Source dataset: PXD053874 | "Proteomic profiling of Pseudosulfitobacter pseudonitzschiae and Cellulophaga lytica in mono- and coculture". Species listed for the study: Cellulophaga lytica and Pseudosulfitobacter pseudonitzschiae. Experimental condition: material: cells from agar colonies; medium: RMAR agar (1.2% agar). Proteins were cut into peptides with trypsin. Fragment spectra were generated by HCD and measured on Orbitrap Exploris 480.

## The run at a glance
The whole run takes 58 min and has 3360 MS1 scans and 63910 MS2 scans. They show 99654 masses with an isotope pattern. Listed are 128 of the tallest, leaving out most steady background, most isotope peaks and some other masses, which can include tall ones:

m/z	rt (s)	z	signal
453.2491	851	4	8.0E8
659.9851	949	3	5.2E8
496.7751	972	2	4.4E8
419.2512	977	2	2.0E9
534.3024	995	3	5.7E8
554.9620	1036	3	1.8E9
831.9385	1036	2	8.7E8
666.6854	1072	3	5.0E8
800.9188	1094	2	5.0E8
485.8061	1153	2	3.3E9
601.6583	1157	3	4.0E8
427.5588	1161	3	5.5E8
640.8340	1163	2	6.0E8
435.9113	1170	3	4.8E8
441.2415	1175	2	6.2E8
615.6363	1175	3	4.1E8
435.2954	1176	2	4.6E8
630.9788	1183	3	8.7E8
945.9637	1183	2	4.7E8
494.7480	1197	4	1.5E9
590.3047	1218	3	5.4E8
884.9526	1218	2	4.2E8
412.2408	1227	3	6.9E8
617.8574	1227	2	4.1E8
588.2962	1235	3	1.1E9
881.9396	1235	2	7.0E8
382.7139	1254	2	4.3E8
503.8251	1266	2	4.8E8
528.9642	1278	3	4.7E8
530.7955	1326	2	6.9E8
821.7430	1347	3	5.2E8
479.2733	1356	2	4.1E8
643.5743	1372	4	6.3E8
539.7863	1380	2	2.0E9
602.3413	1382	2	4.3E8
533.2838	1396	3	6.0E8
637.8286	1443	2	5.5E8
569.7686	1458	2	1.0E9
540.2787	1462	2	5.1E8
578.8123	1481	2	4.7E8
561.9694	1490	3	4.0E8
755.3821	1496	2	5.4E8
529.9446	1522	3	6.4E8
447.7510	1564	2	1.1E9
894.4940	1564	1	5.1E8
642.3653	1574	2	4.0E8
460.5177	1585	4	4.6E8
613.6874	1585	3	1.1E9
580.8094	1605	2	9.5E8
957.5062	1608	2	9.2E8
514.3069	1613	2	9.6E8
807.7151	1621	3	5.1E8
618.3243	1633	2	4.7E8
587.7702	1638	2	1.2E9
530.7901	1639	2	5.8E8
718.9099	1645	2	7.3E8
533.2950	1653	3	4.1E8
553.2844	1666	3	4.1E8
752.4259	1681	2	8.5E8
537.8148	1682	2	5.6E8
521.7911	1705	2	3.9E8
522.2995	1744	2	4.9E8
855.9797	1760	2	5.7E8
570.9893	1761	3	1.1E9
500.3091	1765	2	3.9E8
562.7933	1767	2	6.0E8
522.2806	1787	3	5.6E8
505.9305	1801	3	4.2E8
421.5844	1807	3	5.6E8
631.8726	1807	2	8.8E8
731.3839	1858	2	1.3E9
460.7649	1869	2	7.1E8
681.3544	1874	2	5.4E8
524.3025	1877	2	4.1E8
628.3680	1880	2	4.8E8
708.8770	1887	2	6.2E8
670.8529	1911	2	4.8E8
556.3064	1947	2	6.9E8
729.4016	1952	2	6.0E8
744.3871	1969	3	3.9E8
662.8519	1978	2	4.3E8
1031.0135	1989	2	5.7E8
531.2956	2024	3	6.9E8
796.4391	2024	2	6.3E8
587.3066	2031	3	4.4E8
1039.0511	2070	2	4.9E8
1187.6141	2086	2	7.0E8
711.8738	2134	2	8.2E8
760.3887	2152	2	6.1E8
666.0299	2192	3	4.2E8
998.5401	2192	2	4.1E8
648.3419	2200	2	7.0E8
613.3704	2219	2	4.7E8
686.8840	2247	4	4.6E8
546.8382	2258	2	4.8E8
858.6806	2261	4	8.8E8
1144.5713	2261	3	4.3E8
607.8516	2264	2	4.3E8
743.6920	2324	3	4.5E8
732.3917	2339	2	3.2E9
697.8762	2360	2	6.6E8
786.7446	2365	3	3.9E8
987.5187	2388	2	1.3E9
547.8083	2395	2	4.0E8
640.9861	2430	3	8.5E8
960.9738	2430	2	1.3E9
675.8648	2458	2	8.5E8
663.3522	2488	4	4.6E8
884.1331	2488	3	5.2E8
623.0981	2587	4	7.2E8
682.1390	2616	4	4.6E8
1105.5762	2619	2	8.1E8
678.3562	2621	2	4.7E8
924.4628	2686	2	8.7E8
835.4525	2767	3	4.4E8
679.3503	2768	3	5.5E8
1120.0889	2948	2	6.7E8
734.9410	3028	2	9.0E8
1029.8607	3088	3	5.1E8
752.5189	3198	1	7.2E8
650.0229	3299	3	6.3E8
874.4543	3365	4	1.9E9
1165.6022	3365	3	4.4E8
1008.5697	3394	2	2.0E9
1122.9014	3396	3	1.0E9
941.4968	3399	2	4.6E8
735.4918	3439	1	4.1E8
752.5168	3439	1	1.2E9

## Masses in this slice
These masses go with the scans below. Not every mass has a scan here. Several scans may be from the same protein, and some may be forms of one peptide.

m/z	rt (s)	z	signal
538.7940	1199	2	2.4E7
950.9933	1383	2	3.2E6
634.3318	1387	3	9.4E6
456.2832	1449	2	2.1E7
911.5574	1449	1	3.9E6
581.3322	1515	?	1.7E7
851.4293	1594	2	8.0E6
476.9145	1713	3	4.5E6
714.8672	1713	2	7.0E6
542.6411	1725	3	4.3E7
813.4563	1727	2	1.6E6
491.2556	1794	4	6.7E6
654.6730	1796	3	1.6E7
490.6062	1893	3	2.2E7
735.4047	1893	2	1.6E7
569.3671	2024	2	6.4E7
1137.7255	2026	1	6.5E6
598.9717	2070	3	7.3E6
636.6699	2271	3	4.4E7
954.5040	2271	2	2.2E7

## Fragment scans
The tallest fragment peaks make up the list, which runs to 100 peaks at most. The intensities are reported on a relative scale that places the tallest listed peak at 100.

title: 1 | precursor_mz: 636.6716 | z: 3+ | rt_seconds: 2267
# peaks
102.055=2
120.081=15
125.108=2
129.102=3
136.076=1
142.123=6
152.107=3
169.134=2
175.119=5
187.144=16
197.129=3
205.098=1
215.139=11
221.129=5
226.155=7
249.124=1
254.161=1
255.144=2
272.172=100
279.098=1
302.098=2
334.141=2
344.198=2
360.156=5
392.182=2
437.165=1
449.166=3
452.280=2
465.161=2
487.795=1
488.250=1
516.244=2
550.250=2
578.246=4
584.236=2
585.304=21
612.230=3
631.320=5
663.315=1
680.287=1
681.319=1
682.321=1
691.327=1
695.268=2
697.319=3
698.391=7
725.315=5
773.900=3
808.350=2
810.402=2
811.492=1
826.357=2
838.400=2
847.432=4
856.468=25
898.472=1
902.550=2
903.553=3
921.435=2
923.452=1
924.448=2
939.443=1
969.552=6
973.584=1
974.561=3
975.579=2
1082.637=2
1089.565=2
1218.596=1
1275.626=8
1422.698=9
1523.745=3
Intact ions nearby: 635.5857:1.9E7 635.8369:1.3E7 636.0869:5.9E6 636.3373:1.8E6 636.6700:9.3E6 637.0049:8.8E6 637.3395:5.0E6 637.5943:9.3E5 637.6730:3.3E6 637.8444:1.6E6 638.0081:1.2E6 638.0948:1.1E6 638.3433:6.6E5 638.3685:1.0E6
Fragment matches:
Imm-E 102.055
Imm-F 120.081
Imm-Y 136.076
y1 175.119
a2 187.144
b2-18 197.129
internal FG 205.098
b2 215.139
internal TF-28 221.129
internal PK 226.155
internal TF 249.124
y2-18 254.161
y2-17 255.144
y2 272.172
internal DY 279.098
internal GED 302.098
internal FGE 334.141
b3-18 344.198
internal PFD 360.156
internal DYI 392.182
internal FGED 449.166
internal GEDY 465.161
internal KPFD 488.250
internal PKPFD 585.304
y5 631.320
y13^2 773.900
b7-18 808.350
b14-17^2 810.402
b7 826.357
y14^2 847.432
y7 856.468
b8-18 921.435
b8 939.443
y8 969.552
y9 1082.637
Match: LTFGEDYIIPKPFDPR, probability 0.99
Source protein: Malic protein NAD-binding protein (Celly_1875, F0RCK1)
Likely interfering peptide: TEHLAELEIEDDGIAPLFIKER, 4+, precursor 635.33. Ions: b6 681.319, y7 902.550, b8 923.452, y8 973.584

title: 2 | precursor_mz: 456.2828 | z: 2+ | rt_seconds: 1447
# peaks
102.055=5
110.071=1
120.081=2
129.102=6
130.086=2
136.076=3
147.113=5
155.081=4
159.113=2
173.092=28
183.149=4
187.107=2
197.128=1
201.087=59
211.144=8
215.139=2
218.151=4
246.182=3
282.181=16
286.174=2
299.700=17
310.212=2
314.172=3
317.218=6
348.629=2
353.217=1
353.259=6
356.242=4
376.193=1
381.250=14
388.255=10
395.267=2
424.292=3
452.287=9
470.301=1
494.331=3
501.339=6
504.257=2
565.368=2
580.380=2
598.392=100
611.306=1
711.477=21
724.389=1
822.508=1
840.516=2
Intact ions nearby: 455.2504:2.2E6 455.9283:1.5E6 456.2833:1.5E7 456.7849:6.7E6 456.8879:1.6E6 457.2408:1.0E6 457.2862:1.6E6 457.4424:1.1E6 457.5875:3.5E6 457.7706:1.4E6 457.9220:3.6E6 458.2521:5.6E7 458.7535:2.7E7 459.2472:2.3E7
Fragment matches:
Imm-E 102.055
y1-18 129.102
y1-17 130.086
y1 147.113
a2 173.092
internal IP-28 183.149
b2 201.087
internal IP 211.144
y2 218.151
internal PLA 282.181
a3 286.174
y6^2 299.700
b3 314.172
y3 317.218
y7^2 356.242
internal PLAV 381.250
y4 388.255
internal IPLA 395.267
internal PLAVA 452.287
y5 501.339
y6 598.392
y7 711.477
y8-18 822.508
y8 840.516
Match: AEIPLAVAK, probability 0.99
Source protein: Malic protein NAD-binding protein (Celly_1875, F0RCK1)

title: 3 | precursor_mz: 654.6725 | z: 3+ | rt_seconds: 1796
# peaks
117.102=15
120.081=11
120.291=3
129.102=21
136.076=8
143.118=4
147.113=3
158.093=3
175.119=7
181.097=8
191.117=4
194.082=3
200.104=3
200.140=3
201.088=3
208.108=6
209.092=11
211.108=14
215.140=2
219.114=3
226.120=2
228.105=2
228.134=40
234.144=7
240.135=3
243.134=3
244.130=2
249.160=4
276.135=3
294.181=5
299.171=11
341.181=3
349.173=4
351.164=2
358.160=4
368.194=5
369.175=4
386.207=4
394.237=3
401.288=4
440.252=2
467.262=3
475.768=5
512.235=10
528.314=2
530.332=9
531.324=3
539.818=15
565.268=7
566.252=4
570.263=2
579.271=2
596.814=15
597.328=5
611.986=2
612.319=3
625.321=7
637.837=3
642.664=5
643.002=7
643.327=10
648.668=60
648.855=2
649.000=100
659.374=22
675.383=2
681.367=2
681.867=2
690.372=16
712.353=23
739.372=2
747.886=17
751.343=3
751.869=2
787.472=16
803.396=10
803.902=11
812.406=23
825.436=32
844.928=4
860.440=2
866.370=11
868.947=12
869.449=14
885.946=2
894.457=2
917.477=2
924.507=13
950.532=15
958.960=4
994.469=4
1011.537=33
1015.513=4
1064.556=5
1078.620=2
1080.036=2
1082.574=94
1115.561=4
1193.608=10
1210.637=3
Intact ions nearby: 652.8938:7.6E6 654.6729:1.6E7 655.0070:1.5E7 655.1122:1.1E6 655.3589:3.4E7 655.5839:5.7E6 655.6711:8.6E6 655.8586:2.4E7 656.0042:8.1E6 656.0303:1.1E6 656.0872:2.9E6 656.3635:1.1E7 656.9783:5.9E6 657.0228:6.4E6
Fragment matches:
Imm-Y 136.076
y1-17 158.093
y1 175.119
b2-18 208.108
b2-17 209.092
internal IE-28 215.140
b2 226.120
internal IE 243.134
internal DK 244.130
internal IED 358.160
y6^2 394.237
y3 401.288
y7-17^2 467.262
y7^2 475.768
y4 530.332
y8^2 539.818
b5-18 565.268
b5-17 566.252
b9-18^2 579.271
y9^2 597.328
y14^3 611.986
y14^3 iso1 612.319
parent-18^3 648.668
parent-17^3 649.000
y5 659.374
y10-18^2 681.367
y10-18^2 iso1 681.867
y10^2 690.372
y11-17^2 739.372
y11^2 747.886
b6-18 751.343
y6 787.472
y12-18^2 803.396
y12-17^2 803.902
y12^2 812.406
y13-17^2 860.440
b7-18 866.370
y13^2 868.947
y13^2 iso1 869.449
b14^2 894.457
y14^2 917.477
y7 950.532
b8-18 994.469
y8 1078.620
Match: QPIEDWDKYKEELIR, probability 0.99
Source protein: Malic protein NAD-binding protein (Celly_1875, F0RCK1)
Likely interfering peptide: VQASVLSLYDSK, 2+, precursor 655.36. Ions: y1 147.113, b2 228.134, y2 234.144, b3 299.171, y3 349.173, b4 386.207, y4 512.235, y5 625.321, y6 712.353, y7 825.436, y8 924.507, y9 1011.537, y10 1082.574, y11 1210.637

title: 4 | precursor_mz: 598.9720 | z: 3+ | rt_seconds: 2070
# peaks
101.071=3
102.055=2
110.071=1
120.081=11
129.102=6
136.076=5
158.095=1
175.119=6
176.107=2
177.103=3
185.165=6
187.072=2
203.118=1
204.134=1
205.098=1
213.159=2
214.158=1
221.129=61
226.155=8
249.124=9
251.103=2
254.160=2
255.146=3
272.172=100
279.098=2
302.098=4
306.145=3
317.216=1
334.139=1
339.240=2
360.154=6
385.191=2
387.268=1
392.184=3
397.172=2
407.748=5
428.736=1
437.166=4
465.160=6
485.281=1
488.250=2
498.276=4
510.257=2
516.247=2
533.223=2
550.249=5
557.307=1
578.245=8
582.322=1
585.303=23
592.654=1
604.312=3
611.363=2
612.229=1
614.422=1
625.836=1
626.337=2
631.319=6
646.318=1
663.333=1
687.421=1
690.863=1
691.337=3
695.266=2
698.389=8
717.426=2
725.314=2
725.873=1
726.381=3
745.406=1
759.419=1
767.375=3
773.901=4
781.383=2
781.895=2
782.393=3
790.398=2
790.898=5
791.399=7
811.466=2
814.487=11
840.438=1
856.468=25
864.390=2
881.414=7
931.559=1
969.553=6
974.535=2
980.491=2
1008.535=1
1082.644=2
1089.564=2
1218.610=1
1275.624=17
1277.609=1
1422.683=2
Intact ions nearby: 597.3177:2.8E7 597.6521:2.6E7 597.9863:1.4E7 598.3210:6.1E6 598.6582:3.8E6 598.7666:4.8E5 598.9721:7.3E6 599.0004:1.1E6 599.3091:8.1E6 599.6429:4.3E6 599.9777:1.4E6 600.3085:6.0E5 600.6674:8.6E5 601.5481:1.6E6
Compared with scan 1, the neutral mass is about 113.10 Da lighter. The peaks in common include scan 1's y1, y2, y5, y7, y8, y9 and y13^2.
Fragment matches:
Imm-E 102.055
Imm-F 120.081
Imm-Y 136.076
y1-17 158.095
y1 175.119
internal FG-28 177.103
internal GE 187.072
internal FG 205.098
a2 221.129
internal PK 226.155
b2 249.124
internal DY-28 251.103
y2-18 254.160
y2-17 255.146
y2 272.172
internal DY 279.098
internal GED 302.098
b3 306.145
internal FGE 334.139
internal IPK 339.240
internal PFD 360.154
internal DYI 392.184
y7^2 428.736
internal GEDY 465.160
y8^2 485.281
internal KPFD 488.250
internal PKPFD 585.303
y5 631.319
b6-18 695.266
y6 759.419
y13^2 773.901
y7 856.468
y8 969.553
y9 1082.644
Match: TFGEDYIIPKPFDPR, probability 0.90
Source protein: Malic protein NAD-binding protein (Celly_1875, F0RCK1)

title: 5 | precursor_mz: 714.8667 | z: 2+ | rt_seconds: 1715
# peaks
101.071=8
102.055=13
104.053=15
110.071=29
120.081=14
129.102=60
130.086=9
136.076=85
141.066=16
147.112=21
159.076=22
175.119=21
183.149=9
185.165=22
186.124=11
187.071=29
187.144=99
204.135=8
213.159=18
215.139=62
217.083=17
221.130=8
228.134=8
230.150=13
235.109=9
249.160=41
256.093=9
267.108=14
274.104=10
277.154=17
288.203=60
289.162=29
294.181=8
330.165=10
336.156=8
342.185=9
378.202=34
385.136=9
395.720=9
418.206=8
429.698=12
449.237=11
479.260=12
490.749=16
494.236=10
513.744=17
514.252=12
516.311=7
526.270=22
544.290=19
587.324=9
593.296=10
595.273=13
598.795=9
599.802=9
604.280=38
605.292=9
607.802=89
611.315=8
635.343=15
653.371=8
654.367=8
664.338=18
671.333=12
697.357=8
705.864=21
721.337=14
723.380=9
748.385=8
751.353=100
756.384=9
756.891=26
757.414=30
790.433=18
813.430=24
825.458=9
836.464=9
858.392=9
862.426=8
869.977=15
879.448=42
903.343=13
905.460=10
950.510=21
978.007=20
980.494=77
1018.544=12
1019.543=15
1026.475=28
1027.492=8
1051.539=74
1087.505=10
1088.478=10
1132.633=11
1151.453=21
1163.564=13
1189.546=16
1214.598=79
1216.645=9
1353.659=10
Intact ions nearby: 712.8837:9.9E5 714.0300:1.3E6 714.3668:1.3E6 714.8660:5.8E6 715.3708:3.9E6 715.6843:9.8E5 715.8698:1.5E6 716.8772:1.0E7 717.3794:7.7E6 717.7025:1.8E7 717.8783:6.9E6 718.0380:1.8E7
Fragment matches:
Imm-E 102.055
Imm-F 120.081
Imm-Y 136.076
y1 175.119
a2 187.144
b2 215.139
internal TK 230.150
internal YA 235.109
internal LY-28 249.160
internal LY 277.154
y2 289.162
internal YAT 336.156
b3 378.202
y3 418.206
b4 449.237
y7^2 490.749
y8^2 526.270
y9-18^2 598.795
y4 604.280
y9^2 607.802
y10^2 664.338
parent-18^2 705.864
y5 751.353
b7 825.458
y6-17 862.426
y6 879.448
y7 980.494
y8 1051.539
y9 1214.598
Match: TLYATKFWENR, probability 0.99
Source protein: Malic protein NAD-binding protein (Celly_1875, F0RCK1)

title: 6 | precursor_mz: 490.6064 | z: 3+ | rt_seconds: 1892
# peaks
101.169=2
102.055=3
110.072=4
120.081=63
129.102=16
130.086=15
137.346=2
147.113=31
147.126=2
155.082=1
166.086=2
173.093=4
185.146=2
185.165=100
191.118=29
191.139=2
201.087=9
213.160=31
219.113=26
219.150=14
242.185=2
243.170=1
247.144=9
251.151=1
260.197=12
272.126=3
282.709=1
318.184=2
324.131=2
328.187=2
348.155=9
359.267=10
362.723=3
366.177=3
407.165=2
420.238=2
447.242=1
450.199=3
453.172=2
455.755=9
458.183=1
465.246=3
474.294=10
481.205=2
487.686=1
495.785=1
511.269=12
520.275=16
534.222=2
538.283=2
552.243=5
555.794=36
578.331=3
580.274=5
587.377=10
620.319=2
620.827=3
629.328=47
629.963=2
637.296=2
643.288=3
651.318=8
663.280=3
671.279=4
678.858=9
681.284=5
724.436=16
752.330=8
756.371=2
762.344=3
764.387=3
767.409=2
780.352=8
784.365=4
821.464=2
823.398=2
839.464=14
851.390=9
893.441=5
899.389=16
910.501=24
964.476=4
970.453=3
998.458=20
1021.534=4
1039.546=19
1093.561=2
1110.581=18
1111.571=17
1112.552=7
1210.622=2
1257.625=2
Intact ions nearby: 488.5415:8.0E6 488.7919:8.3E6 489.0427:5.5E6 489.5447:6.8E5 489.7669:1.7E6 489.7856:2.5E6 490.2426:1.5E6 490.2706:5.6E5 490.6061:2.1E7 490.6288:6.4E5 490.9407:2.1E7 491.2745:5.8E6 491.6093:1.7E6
Fragment matches:
Imm-E 102.055
Imm-H 110.072
Imm-F 120.081
y1-18 129.102
y1-17 130.086
y1 147.113
internal AE-28 173.093
a2 185.165
internal FA-28 191.118
internal AE 201.087
b2 213.160
internal FA 219.113
internal VF-28 219.150
y2-18 242.185
y2-17 243.170
internal VF 247.144
internal HL 251.151
y2 260.197
internal AEA 272.126
internal VFA 318.184
internal ADH 324.131
internal LDV 328.187
internal FAE 348.155
y3 359.267
y6^2 362.723
internal DHL 366.177
y7^2 420.238
y8-17^2 447.242
internal EADH 453.172
y8^2 455.755
internal HLDV 465.246
y4 474.294
internal DHLD 481.205
y9-18^2 511.269
y9^2 520.275
y10^2 555.794
y5 587.377
y11-18^2 620.319
y11^2 629.328
y12^2 678.858
y6 724.436
y7 839.464
y8 910.501
y9-18 1021.534
y9 1039.546
y10-17 1093.561
y10 1110.581
b11 1210.622
Match: IVFAEADHLDVLK, probability 0.99
Source protein: Malic protein NAD-binding protein (Celly_1875, F0RCK1)

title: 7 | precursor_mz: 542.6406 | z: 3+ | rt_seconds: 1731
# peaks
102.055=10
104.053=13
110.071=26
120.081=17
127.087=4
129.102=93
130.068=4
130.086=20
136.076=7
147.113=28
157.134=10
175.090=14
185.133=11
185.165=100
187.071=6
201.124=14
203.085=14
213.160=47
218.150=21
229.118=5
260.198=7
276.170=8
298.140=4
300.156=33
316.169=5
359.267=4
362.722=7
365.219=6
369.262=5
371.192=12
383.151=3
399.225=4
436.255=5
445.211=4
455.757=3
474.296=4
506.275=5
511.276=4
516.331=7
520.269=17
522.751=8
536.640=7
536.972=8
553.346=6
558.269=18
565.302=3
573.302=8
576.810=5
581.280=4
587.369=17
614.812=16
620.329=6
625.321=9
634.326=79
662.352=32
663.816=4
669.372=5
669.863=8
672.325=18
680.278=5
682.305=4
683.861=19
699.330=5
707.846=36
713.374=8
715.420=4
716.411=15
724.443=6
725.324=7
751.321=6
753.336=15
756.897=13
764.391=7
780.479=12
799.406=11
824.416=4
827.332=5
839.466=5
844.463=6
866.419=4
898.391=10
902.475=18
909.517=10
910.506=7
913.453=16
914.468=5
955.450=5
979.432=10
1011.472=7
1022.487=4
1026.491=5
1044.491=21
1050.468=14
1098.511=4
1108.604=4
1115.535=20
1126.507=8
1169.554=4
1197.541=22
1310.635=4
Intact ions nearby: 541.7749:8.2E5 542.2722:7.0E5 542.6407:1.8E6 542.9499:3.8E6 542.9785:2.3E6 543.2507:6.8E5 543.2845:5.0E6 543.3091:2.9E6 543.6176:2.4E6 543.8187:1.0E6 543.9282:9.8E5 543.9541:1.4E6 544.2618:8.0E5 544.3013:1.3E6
Compared with scan 6, the neutral mass is about 156.10 Da heavier. Recurring here: that scan's y2, y3, y4, y6, y6^2, y7, y8 and y8^2. Moved by the same mass: scan 6's b2 to 369.262 (b3 here).
Fragment matches:
Imm-E 102.055
Imm-H 110.071
Imm-F 120.081
b2-17^2 127.087
y1-18 129.102
y1-17 130.086
y1 147.113
b3^2 185.133
y2 260.198
y3 359.267
y6^2 362.722
b3 369.262
y8^2 455.757
y4 474.296
y9-18^2 511.276
b4 516.331
b9^2 520.269
parent-18^3 536.640
parent-17^3 536.972
b10^2 576.810
b5 587.369
y11-18^2 620.329
b11-18^2 625.321
b11^2 634.326
y12-18^2 669.863
b12^2 683.861
b6 716.411
y6 724.443
y7 839.466
b8 902.475
y8 910.506
Match: RIVFAEADHLDVLK, probability 0.99
Source protein: Malic protein NAD-binding protein (Celly_1875, F0RCK1)
Likely interfering peptide: MAIAMAQEGGIGVLHK, 3+, precursor 542.62. Ions: b2 203.085, b3 316.169, y5 553.346, y8 780.479, y9 909.517

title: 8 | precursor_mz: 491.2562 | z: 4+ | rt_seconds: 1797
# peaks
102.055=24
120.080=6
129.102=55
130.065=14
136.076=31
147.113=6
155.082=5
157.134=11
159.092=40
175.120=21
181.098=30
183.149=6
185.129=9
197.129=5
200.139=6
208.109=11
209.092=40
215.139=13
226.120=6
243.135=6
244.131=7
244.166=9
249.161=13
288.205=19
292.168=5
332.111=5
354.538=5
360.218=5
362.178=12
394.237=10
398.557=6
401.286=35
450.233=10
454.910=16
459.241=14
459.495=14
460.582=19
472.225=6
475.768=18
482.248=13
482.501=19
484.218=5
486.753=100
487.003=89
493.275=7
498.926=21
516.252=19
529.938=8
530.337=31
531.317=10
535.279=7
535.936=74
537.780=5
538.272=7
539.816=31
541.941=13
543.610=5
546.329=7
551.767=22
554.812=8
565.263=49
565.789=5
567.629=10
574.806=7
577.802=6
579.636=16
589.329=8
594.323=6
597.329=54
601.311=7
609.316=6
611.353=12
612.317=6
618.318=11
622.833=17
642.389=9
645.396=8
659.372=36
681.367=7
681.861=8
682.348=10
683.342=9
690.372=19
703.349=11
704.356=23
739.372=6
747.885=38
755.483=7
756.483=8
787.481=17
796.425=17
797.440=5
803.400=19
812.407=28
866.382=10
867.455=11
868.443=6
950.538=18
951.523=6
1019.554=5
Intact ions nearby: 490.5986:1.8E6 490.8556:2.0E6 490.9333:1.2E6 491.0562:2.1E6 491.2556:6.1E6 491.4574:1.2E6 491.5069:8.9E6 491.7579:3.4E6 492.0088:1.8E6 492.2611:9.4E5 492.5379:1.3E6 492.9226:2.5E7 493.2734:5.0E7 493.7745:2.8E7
The same neutral mass as scan 3, at another charge and at about the same time. Recurring here: that scan's y6^2, y7, y7^2, y8^2, y9^2, y10^2, y11^2 and y12^2.
Fragment matches:
Imm-E 102.055
Imm-Y 136.076
Imm-W 159.092
y1 175.120
b2-18 208.109
b2-17 209.092
internal IE-28 215.139
b2 226.120
internal IE 243.135
internal DK 244.131
y2 288.205
internal KY 292.168
y8^3 360.218
y6^2 394.237
y9^3 398.557
y3 401.286
b4-18 450.233
y14^4 459.241
y14^4 iso1 459.495
y10^3 460.582
y7^2 475.768
parent-18^4 486.753
parent-17^4 487.003
y11^3 498.926
y4 530.337
y8^2 539.816
y12^3 541.941
b5-18 565.263
y13^3 579.636
y9^2 597.329
y5 659.372
y10-18^2 681.367
y10-17^2 681.861
y10^2 690.372
y11-17^2 739.372
y11^2 747.885
y6 787.481
y12-18^2 803.400
y12^2 812.407
b7-18 866.382
y7 950.538
Match: QPIEDWDKYKEELIR, probability 0.99
Source protein: Malic protein NAD-binding protein (Celly_1875, F0RCK1)

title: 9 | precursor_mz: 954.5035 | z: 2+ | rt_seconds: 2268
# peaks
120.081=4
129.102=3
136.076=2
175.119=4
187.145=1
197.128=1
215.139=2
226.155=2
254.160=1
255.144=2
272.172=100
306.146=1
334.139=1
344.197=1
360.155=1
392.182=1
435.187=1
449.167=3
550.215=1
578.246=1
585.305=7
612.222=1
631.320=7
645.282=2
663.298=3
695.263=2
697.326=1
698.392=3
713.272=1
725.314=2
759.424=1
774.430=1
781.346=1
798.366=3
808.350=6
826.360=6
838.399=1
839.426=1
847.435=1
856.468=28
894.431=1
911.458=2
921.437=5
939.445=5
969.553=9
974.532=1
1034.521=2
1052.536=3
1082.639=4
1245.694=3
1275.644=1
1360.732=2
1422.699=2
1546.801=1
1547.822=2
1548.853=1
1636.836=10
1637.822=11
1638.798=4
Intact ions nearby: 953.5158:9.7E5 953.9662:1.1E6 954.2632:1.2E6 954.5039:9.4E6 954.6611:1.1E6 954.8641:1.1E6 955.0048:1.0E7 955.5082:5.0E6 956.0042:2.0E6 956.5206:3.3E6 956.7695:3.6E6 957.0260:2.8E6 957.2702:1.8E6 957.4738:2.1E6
Same neutral mass as scan 1, at another charge and at about the same time. The peaks in common include that scan's b8, y1, y2, y5, y7, y8, y9 and y14^2.
Fragment matches:
Imm-F 120.081
Imm-Y 136.076
y1 175.119
a2 187.145
b2-18 197.128
b2 215.139
internal PK 226.155
y2-18 254.160
y2-17 255.144
y2 272.172
internal TFG 306.146
internal FGE 334.139
b3-18 344.197
internal PFD 360.155
internal DYI 392.182
internal TFGE 435.187
internal FGED 449.167
internal PKPFD 585.305
y5 631.320
b6-18 645.282
b6 663.298
y6 759.424
a7 798.366
b7-18 808.350
b7 826.360
y14^2 847.435
y7 856.468
a8 911.458
b8-18 921.437
b8 939.445
y8 969.553
b9-18 1034.521
b9 1052.536
y9 1082.639
y10 1245.694
y11 1360.732
y13 1546.801
b14 1636.836
Match: LTFGEDYIIPKPFDPR, probability 0.99
Source protein: Malic protein NAD-binding protein (Celly_1875, F0RCK1)

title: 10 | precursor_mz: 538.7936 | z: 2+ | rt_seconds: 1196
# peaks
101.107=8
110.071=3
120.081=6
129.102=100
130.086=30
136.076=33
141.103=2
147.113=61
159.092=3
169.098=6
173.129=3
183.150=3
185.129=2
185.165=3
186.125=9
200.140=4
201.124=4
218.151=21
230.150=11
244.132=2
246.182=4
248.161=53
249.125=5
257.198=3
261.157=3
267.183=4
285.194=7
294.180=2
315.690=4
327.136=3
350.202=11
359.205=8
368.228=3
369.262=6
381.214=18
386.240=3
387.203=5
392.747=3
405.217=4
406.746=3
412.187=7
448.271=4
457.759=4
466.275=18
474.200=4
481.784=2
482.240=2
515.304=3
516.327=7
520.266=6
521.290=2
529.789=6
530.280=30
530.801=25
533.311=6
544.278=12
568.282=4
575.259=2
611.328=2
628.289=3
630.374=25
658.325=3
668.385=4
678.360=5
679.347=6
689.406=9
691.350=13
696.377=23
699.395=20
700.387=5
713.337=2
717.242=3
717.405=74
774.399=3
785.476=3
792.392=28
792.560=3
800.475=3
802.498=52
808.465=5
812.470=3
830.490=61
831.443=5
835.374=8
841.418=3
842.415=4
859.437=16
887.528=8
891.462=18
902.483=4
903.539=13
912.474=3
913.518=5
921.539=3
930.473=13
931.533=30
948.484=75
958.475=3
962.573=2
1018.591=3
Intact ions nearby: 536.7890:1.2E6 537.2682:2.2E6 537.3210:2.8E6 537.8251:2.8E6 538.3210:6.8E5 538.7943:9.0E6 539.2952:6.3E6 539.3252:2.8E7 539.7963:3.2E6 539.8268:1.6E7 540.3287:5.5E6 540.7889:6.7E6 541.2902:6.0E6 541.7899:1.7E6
Fragment matches:
a1 101.107
Imm-F 120.081
y1-18 129.102
y1-17 130.086
Imm-Y 136.076
y1 147.113
b2-17 169.098
b2 186.125
y2-18 200.140
y2-17 201.124
y2 218.151
internal TF 249.125
a3 257.198
b3-18 267.183
b3 285.194
internal YY 327.136
b4-18 368.228
y3 381.214
b4 386.240
internal GVTF 405.217
internal TFY 412.187
b5-18 515.304
parent-18^2 529.789
parent-17^2 530.280
b5 533.311
y4 544.278
b6-18 678.360
b6-17 679.347
y5 691.350
b6 696.377
y6 792.392
a7 831.443
b7-18 841.418
b7-17 842.415
b7 859.437
y7 891.462
a8 902.483
b8 930.473
y8 948.484
Match: KGVTFYYAK, probability 0.99
Source protein: Malic protein NAD-binding protein (Celly_1875, F0RCK1)

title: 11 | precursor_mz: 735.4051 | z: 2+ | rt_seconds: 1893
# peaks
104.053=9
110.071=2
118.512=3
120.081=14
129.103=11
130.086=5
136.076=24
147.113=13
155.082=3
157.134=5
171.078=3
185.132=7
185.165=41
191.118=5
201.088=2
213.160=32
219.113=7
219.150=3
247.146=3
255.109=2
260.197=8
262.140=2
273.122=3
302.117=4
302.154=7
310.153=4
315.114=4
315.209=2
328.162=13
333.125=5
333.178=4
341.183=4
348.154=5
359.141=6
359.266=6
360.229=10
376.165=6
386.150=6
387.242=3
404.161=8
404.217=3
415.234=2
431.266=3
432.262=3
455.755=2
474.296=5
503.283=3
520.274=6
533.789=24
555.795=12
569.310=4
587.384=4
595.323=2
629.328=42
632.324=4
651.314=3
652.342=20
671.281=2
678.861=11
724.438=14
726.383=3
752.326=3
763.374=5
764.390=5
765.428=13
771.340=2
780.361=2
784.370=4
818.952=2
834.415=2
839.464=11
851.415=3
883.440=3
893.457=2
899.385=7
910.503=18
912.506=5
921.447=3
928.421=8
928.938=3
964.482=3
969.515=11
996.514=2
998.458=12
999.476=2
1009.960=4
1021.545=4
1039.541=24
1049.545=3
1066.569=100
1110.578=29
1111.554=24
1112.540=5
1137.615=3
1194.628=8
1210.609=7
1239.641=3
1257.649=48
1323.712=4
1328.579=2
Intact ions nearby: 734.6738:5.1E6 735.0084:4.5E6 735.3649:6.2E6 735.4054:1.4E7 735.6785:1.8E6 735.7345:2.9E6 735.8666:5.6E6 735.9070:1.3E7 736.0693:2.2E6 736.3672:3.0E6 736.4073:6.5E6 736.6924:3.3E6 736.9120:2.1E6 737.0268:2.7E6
The same neutral mass as scan 6, in a different charge state and at about the same time. Recurring here: that scan's y8, y8^2, y9, y9^2, y10, y10^2, y11^2 and y12^2.
Fragment matches:
Imm-H 110.071
Imm-F 120.081
y1-18 129.103
y1-17 130.086
y1 147.113
a2 185.165
internal FA-28 191.118
internal AE 201.088
b2 213.160
internal FA 219.113
internal VF-28 219.150
internal VF 247.146
y2 260.197
internal FAE 348.154
y3 359.266
b3 360.229
b4 431.266
y8^2 455.755
y4 474.296
y9^2 520.274
y10^2 555.795
y5 587.384
y11^2 629.328
y12^2 678.861
y6 724.438
y7 839.464
b8 883.440
y8 910.503
b9 996.514
y9-18 1021.545
y9 1039.541
y10 1110.578
b10 1111.554
b11 1210.609
y11-18 1239.641
y11 1257.649
b12 1323.712
Match: IVFAEADHLDVLK, probability 0.99
Source protein: Malic protein NAD-binding protein (Celly_1875, F0RCK1)
Likely interfering peptide: IAYPDKWEDYSAMEVAADK, 3+, precursor 734.68. Ions: y2 262.140, y3 333.178, y4 404.217, y5 503.283, y6 632.324

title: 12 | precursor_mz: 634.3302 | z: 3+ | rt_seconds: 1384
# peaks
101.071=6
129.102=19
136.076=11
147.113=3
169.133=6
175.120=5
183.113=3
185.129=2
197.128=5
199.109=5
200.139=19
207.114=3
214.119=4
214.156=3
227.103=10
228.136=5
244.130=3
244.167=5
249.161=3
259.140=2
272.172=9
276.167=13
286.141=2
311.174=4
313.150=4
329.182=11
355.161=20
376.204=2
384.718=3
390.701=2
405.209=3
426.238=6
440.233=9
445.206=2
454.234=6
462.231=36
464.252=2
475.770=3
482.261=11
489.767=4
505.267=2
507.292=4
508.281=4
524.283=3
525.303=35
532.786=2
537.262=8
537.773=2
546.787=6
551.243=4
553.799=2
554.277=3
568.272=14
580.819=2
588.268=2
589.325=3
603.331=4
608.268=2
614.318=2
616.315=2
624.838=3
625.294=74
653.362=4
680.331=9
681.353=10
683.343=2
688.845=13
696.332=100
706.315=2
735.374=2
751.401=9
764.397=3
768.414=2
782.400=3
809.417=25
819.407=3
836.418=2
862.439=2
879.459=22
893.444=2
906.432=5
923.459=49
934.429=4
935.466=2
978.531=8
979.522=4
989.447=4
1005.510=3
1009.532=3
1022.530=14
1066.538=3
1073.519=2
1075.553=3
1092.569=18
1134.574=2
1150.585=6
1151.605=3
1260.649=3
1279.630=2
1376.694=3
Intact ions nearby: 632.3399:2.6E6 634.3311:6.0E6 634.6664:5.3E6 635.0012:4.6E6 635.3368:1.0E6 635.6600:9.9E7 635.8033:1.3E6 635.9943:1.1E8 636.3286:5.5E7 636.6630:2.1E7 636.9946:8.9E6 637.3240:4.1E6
Fragment matches:
Imm-Q 101.071
Imm-Y 136.076
internal PV-28 169.133
y1 175.120
b2-17 183.113
internal IA 185.129
internal PV 197.128
internal EP-28 199.109
b2 200.139
internal VN 214.119
internal EP 227.103
internal QV 228.136
y2-17 259.140
y2 276.167
b3-18 311.174
y5^2 313.150
b3 329.182
internal PEQ 355.161
b7^2 376.204
y3 405.209
b4 426.238
b8^2 440.233
y4-17 445.206
y4 462.231
b9^2 489.767
b5-18 507.292
b5-17 508.281
b5 525.303
b10^2 546.787
internal PEQVN 568.272
b11^2 603.331
y5-17 608.268
y5 625.294
y12-17^2 680.331
internal PEQVNI 681.353
y12^2 688.845
y6 696.332
b7 751.401
y7 809.417
b8-17 862.439
b8 879.459
y8-17 906.432
y8 923.459
b9 978.531
y9-17 1005.510
y9 1022.530
b10-17 1075.553
b10 1092.569
y10 1150.585
y11 1279.630
y12 1376.694
Match: AKEPVPEQVNIAYGETR, probability 0.99
Source protein: Malic protein NAD-binding protein (Celly_1875, F0RCK1)

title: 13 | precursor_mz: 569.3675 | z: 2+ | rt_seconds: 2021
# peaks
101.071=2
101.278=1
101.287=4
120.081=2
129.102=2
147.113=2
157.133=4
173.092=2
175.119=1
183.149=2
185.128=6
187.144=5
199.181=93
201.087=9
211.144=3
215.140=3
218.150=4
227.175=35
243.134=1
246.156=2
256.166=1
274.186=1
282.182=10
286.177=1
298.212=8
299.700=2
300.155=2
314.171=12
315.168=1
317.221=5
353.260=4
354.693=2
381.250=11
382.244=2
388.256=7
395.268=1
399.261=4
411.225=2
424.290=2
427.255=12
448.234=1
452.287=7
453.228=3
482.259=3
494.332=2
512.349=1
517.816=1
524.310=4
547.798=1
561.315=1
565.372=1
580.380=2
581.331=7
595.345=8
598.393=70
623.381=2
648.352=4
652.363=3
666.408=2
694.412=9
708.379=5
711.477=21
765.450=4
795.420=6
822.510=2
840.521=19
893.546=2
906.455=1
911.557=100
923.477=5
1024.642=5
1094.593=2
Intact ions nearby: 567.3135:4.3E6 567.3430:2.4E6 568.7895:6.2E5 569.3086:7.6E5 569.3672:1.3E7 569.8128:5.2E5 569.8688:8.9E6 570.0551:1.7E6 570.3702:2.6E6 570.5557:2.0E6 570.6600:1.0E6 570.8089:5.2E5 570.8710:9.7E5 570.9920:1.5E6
Relative to scan 2, this peptide measures about 226.17 Da heavier. Shared peaks include scan 2's y1, y2, y3, y4, y6, y6^2, y7 and y8. Moved by the same mass: that scan's b2 to 427.255 (b4 here).
Fragment matches:
y1-18 129.102
y1 147.113
internal IA-28 157.133
internal AE-28 173.092
internal IP-28 183.149
internal IA 185.128
a2 199.181
internal AE 201.087
internal IP 211.144
y2 218.150
b2 227.175
internal EI 243.134
internal PLA 282.182
b3 298.212
y6^2 299.700
internal IAE 314.171
y3 317.221
internal PLAV 381.250
y4 388.256
internal IPLA 395.268
a4 399.261
internal AEIP 411.225
b4 427.255
internal PLAVA 452.287
y6 598.393
y7 711.477
y8-18 822.510
y8 840.521
y9-18 893.546
y9 911.557
y10 1024.642
Match: LIAEIPLAVAK, probability 0.99
Source protein: Malic protein NAD-binding protein (Celly_1875, F0RCK1)
Likely interfering peptide: TLQFSLMAAR, 2+, precursor 569.31. Ions: y1 175.119, b2 215.140, y2 246.156, y4 448.234, y5 561.315, y6 648.352, y7 795.420, y8 923.477

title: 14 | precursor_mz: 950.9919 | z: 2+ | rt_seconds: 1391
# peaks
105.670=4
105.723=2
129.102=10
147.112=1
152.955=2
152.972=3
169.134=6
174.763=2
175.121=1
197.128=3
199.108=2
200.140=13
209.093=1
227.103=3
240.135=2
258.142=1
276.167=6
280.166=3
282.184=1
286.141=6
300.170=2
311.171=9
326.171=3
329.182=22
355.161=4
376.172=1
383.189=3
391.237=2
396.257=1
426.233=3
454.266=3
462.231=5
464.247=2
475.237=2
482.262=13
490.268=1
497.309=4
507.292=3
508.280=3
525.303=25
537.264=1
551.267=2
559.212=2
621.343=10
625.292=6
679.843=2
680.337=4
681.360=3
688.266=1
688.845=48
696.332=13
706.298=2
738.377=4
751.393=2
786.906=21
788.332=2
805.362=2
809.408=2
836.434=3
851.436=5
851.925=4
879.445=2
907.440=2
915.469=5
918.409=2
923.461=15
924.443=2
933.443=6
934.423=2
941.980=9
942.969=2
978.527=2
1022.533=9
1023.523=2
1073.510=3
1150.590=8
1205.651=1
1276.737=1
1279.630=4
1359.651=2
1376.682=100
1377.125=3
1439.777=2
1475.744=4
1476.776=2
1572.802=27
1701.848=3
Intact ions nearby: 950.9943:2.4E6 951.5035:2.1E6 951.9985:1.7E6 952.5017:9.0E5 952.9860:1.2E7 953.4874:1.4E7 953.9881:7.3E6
The same neutral mass as scan 12, at another charge and at about the same time. The peaks in common include that scan's y6, y7, y8, y9, y10, y11, y12 and y12^2.
Fragment matches:
internal PV-28 169.134
y1 175.121
internal PV 197.128
internal EP-28 199.108
b2 200.140
internal EP-18 209.093
internal EP 227.103
y2 276.167
b3-18 311.171
internal EPV 326.171
b3 329.182
internal PEQ 355.161
b4 426.233
internal KEPV 454.266
y4 462.231
a5 497.309
b5-18 507.292
b5-17 508.280
b5 525.303
y5 625.292
y12-18^2 679.843
y12-17^2 680.337
internal PEQVNI 681.360
y12^2 688.845
y6 696.332
y13^2 738.377
b7 751.393
y14^2 786.906
y7 809.408
y15^2 851.436
b8 879.445
y16^2 915.469
y8 923.461
parent-18^2 941.980
b9 978.527
y9 1022.533
y10 1150.590
b11 1205.651
y11 1279.630
y12-17 1359.651
y12 1376.682
y13 1475.744
y14 1572.802
y15 1701.848
Match: AKEPVPEQVNIAYGETR, probability 0.99
Source protein: Malic protein NAD-binding protein (Celly_1875, F0RCK1)

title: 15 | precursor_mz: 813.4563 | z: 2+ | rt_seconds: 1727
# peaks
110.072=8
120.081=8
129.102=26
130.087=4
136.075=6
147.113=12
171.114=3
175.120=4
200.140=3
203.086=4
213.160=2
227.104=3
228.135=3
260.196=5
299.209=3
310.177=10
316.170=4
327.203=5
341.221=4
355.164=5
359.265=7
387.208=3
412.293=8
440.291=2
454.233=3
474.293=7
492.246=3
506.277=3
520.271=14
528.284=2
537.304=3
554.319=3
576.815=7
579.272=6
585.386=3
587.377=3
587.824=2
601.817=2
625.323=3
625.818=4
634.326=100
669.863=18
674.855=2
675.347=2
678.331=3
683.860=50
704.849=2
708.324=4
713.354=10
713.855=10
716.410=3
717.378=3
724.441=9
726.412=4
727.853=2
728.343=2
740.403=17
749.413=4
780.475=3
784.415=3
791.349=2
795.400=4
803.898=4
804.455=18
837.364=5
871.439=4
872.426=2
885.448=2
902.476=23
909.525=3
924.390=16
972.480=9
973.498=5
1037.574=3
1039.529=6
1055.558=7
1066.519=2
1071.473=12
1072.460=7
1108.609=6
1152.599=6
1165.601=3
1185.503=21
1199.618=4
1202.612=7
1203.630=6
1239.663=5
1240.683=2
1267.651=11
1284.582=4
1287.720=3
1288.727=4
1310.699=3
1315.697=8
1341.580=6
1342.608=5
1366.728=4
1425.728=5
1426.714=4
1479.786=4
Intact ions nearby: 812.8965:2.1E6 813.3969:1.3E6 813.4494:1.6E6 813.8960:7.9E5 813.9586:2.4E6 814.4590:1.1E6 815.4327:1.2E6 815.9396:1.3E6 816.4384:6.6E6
The same neutral mass as scan 7, in a different charge state and at about the same time. Recurring here: that scan's b10^2, b11^2, b12^2, y1, y2, y3, y4 and y6.
Fragment matches:
Imm-H 110.072
Imm-F 120.081
y1-18 129.102
y1-17 130.087
y1 147.113
internal IV 213.160
y2 260.196
y3 359.265
y4 474.293
b9^2 520.271
b10^2 576.815
b5 587.377
b11-18^2 625.323
b11-17^2 625.818
b11^2 634.326
y12-18^2 669.863
b12-18^2 674.855
b12-17^2 675.347
b12^2 683.860
b6 716.410
y6 724.441
y13-18^2 726.412
b13^2 740.403
parent-18^2 804.455
b8-17 885.448
b8 902.476
b9 1039.529
b10 1152.599
b11 1267.651
b12 1366.728
b13 1479.786
Match: RIVFAEADHLDVLK, probability 0.99
Source protein: Malic protein NAD-binding protein (Celly_1875, F0RCK1)

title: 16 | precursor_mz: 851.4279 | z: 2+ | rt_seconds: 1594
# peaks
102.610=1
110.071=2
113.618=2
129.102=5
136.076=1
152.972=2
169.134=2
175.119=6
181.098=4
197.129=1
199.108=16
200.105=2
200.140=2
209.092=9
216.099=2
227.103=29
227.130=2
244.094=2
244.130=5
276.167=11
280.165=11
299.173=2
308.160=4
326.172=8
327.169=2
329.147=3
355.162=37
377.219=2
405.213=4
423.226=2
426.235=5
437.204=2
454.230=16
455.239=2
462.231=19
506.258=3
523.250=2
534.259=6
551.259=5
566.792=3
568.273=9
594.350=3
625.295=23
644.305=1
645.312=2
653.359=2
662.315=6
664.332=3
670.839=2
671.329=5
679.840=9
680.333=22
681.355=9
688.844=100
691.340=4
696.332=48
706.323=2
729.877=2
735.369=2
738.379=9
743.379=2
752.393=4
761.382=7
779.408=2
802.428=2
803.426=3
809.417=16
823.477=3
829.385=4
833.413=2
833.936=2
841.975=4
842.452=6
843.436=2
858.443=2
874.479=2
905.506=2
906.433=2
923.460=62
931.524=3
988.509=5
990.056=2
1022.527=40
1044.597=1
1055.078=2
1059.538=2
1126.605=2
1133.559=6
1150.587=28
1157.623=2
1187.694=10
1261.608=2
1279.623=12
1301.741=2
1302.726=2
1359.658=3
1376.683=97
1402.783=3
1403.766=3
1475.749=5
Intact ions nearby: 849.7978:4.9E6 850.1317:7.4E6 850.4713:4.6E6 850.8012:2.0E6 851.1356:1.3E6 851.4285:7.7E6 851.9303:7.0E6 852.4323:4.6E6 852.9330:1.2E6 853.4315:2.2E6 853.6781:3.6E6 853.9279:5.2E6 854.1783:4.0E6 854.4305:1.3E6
Compared with scan 12, this peptide measures about 199.13 Da lighter. Recurring here: scan 12's y6, y7, y8, y9, y10, y11, y12 and y12^2. Moved by the same mass: scan 12's b4 to 227.103 (b2 here), b5 to 326.172 (b3 here), b8 to 680.333 (b6 here).
Fragment matches:
Imm-Y 136.076
internal PV-28 169.134
y1 175.119
internal PV 197.129
a2 199.108
b2-18 209.092
b2 227.103
y2 276.167
internal NIA 299.173
b3-18 308.160
b3 326.172
internal PEQ 355.162
y3 405.213
b4 423.226
internal VPEQ 454.230
y4 462.231
b5-18 534.259
y10-18^2 566.792
internal PEQVN 568.273
y5 625.295
b6-18 662.315
y12-18^2 679.840
b6 680.333
internal PEQVNI 681.355
y12^2 688.844
y6 696.332
y13^2 738.379
b7-18 761.382
y7 809.417
y8-17 906.433
y8 923.460
b9-18 988.509
y9 1022.527
y10-17 1133.559
y10 1150.587
y11-18 1261.608
y11 1279.623
y12-17 1359.658
y12 1376.683
y13 1475.749
Match: EPVPEQVNIAYGETR, probability 0.99
Source protein: Malic protein NAD-binding protein (Celly_1875, F0RCK1)

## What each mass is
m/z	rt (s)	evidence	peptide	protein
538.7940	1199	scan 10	KGVTFYYAK	Malic protein NAD-binding protein (F0RCK1)
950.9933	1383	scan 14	AKEPVPEQVNIAYGETR	Malic protein NAD-binding protein (F0RCK1)
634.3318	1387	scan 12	AKEPVPEQVNIAYGETR	Malic protein NAD-binding protein (F0RCK1)
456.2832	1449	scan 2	AEIPLAVAK	Malic protein NAD-binding protein (F0RCK1)
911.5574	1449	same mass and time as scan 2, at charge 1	AEIPLAVAK	Malic protein NAD-binding protein (F0RCK1)
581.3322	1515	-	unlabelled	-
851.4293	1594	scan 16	EPVPEQVNIAYGETR	Malic protein NAD-binding protein (F0RCK1)
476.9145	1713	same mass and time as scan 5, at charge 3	TLYATKFWENR	Malic protein NAD-binding protein (F0RCK1)
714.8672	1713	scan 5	TLYATKFWENR	Malic protein NAD-binding protein (F0RCK1)
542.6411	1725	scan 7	RIVFAEADHLDVLK	Malic protein NAD-binding protein (F0RCK1)
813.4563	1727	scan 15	RIVFAEADHLDVLK	Malic protein NAD-binding protein (F0RCK1)
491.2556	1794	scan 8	QPIEDWDKYKEELIR	Malic protein NAD-binding protein (F0RCK1)
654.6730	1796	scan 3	QPIEDWDKYKEELIR	Malic protein NAD-binding protein (F0RCK1)
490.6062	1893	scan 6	IVFAEADHLDVLK	Malic protein NAD-binding protein (F0RCK1)
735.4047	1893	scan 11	IVFAEADHLDVLK	Malic protein NAD-binding protein (F0RCK1)
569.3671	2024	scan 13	LIAEIPLAVAK	Malic protein NAD-binding protein (F0RCK1)
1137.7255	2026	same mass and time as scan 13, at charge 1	LIAEIPLAVAK	Malic protein NAD-binding protein (F0RCK1)
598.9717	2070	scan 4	TFGEDYIIPKPFDPR	Malic protein NAD-binding protein (F0RCK1)
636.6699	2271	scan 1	LTFGEDYIIPKPFDPR	Malic protein NAD-binding protein (F0RCK1)
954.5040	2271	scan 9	LTFGEDYIIPKPFDPR	Malic protein NAD-binding protein (F0RCK1)

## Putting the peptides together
- Scans 1, 2, 3, 4, 5, 6, 7, 8, 9, 10, 11, 12, 13, 14, 15 and 16: 11 peptides of Malic protein NAD-binding protein (Celly_1875, F0RCK1). These scans cover residues 354-397, 407-421, 443-456, 506-516 and 519-527 of its 764 residues.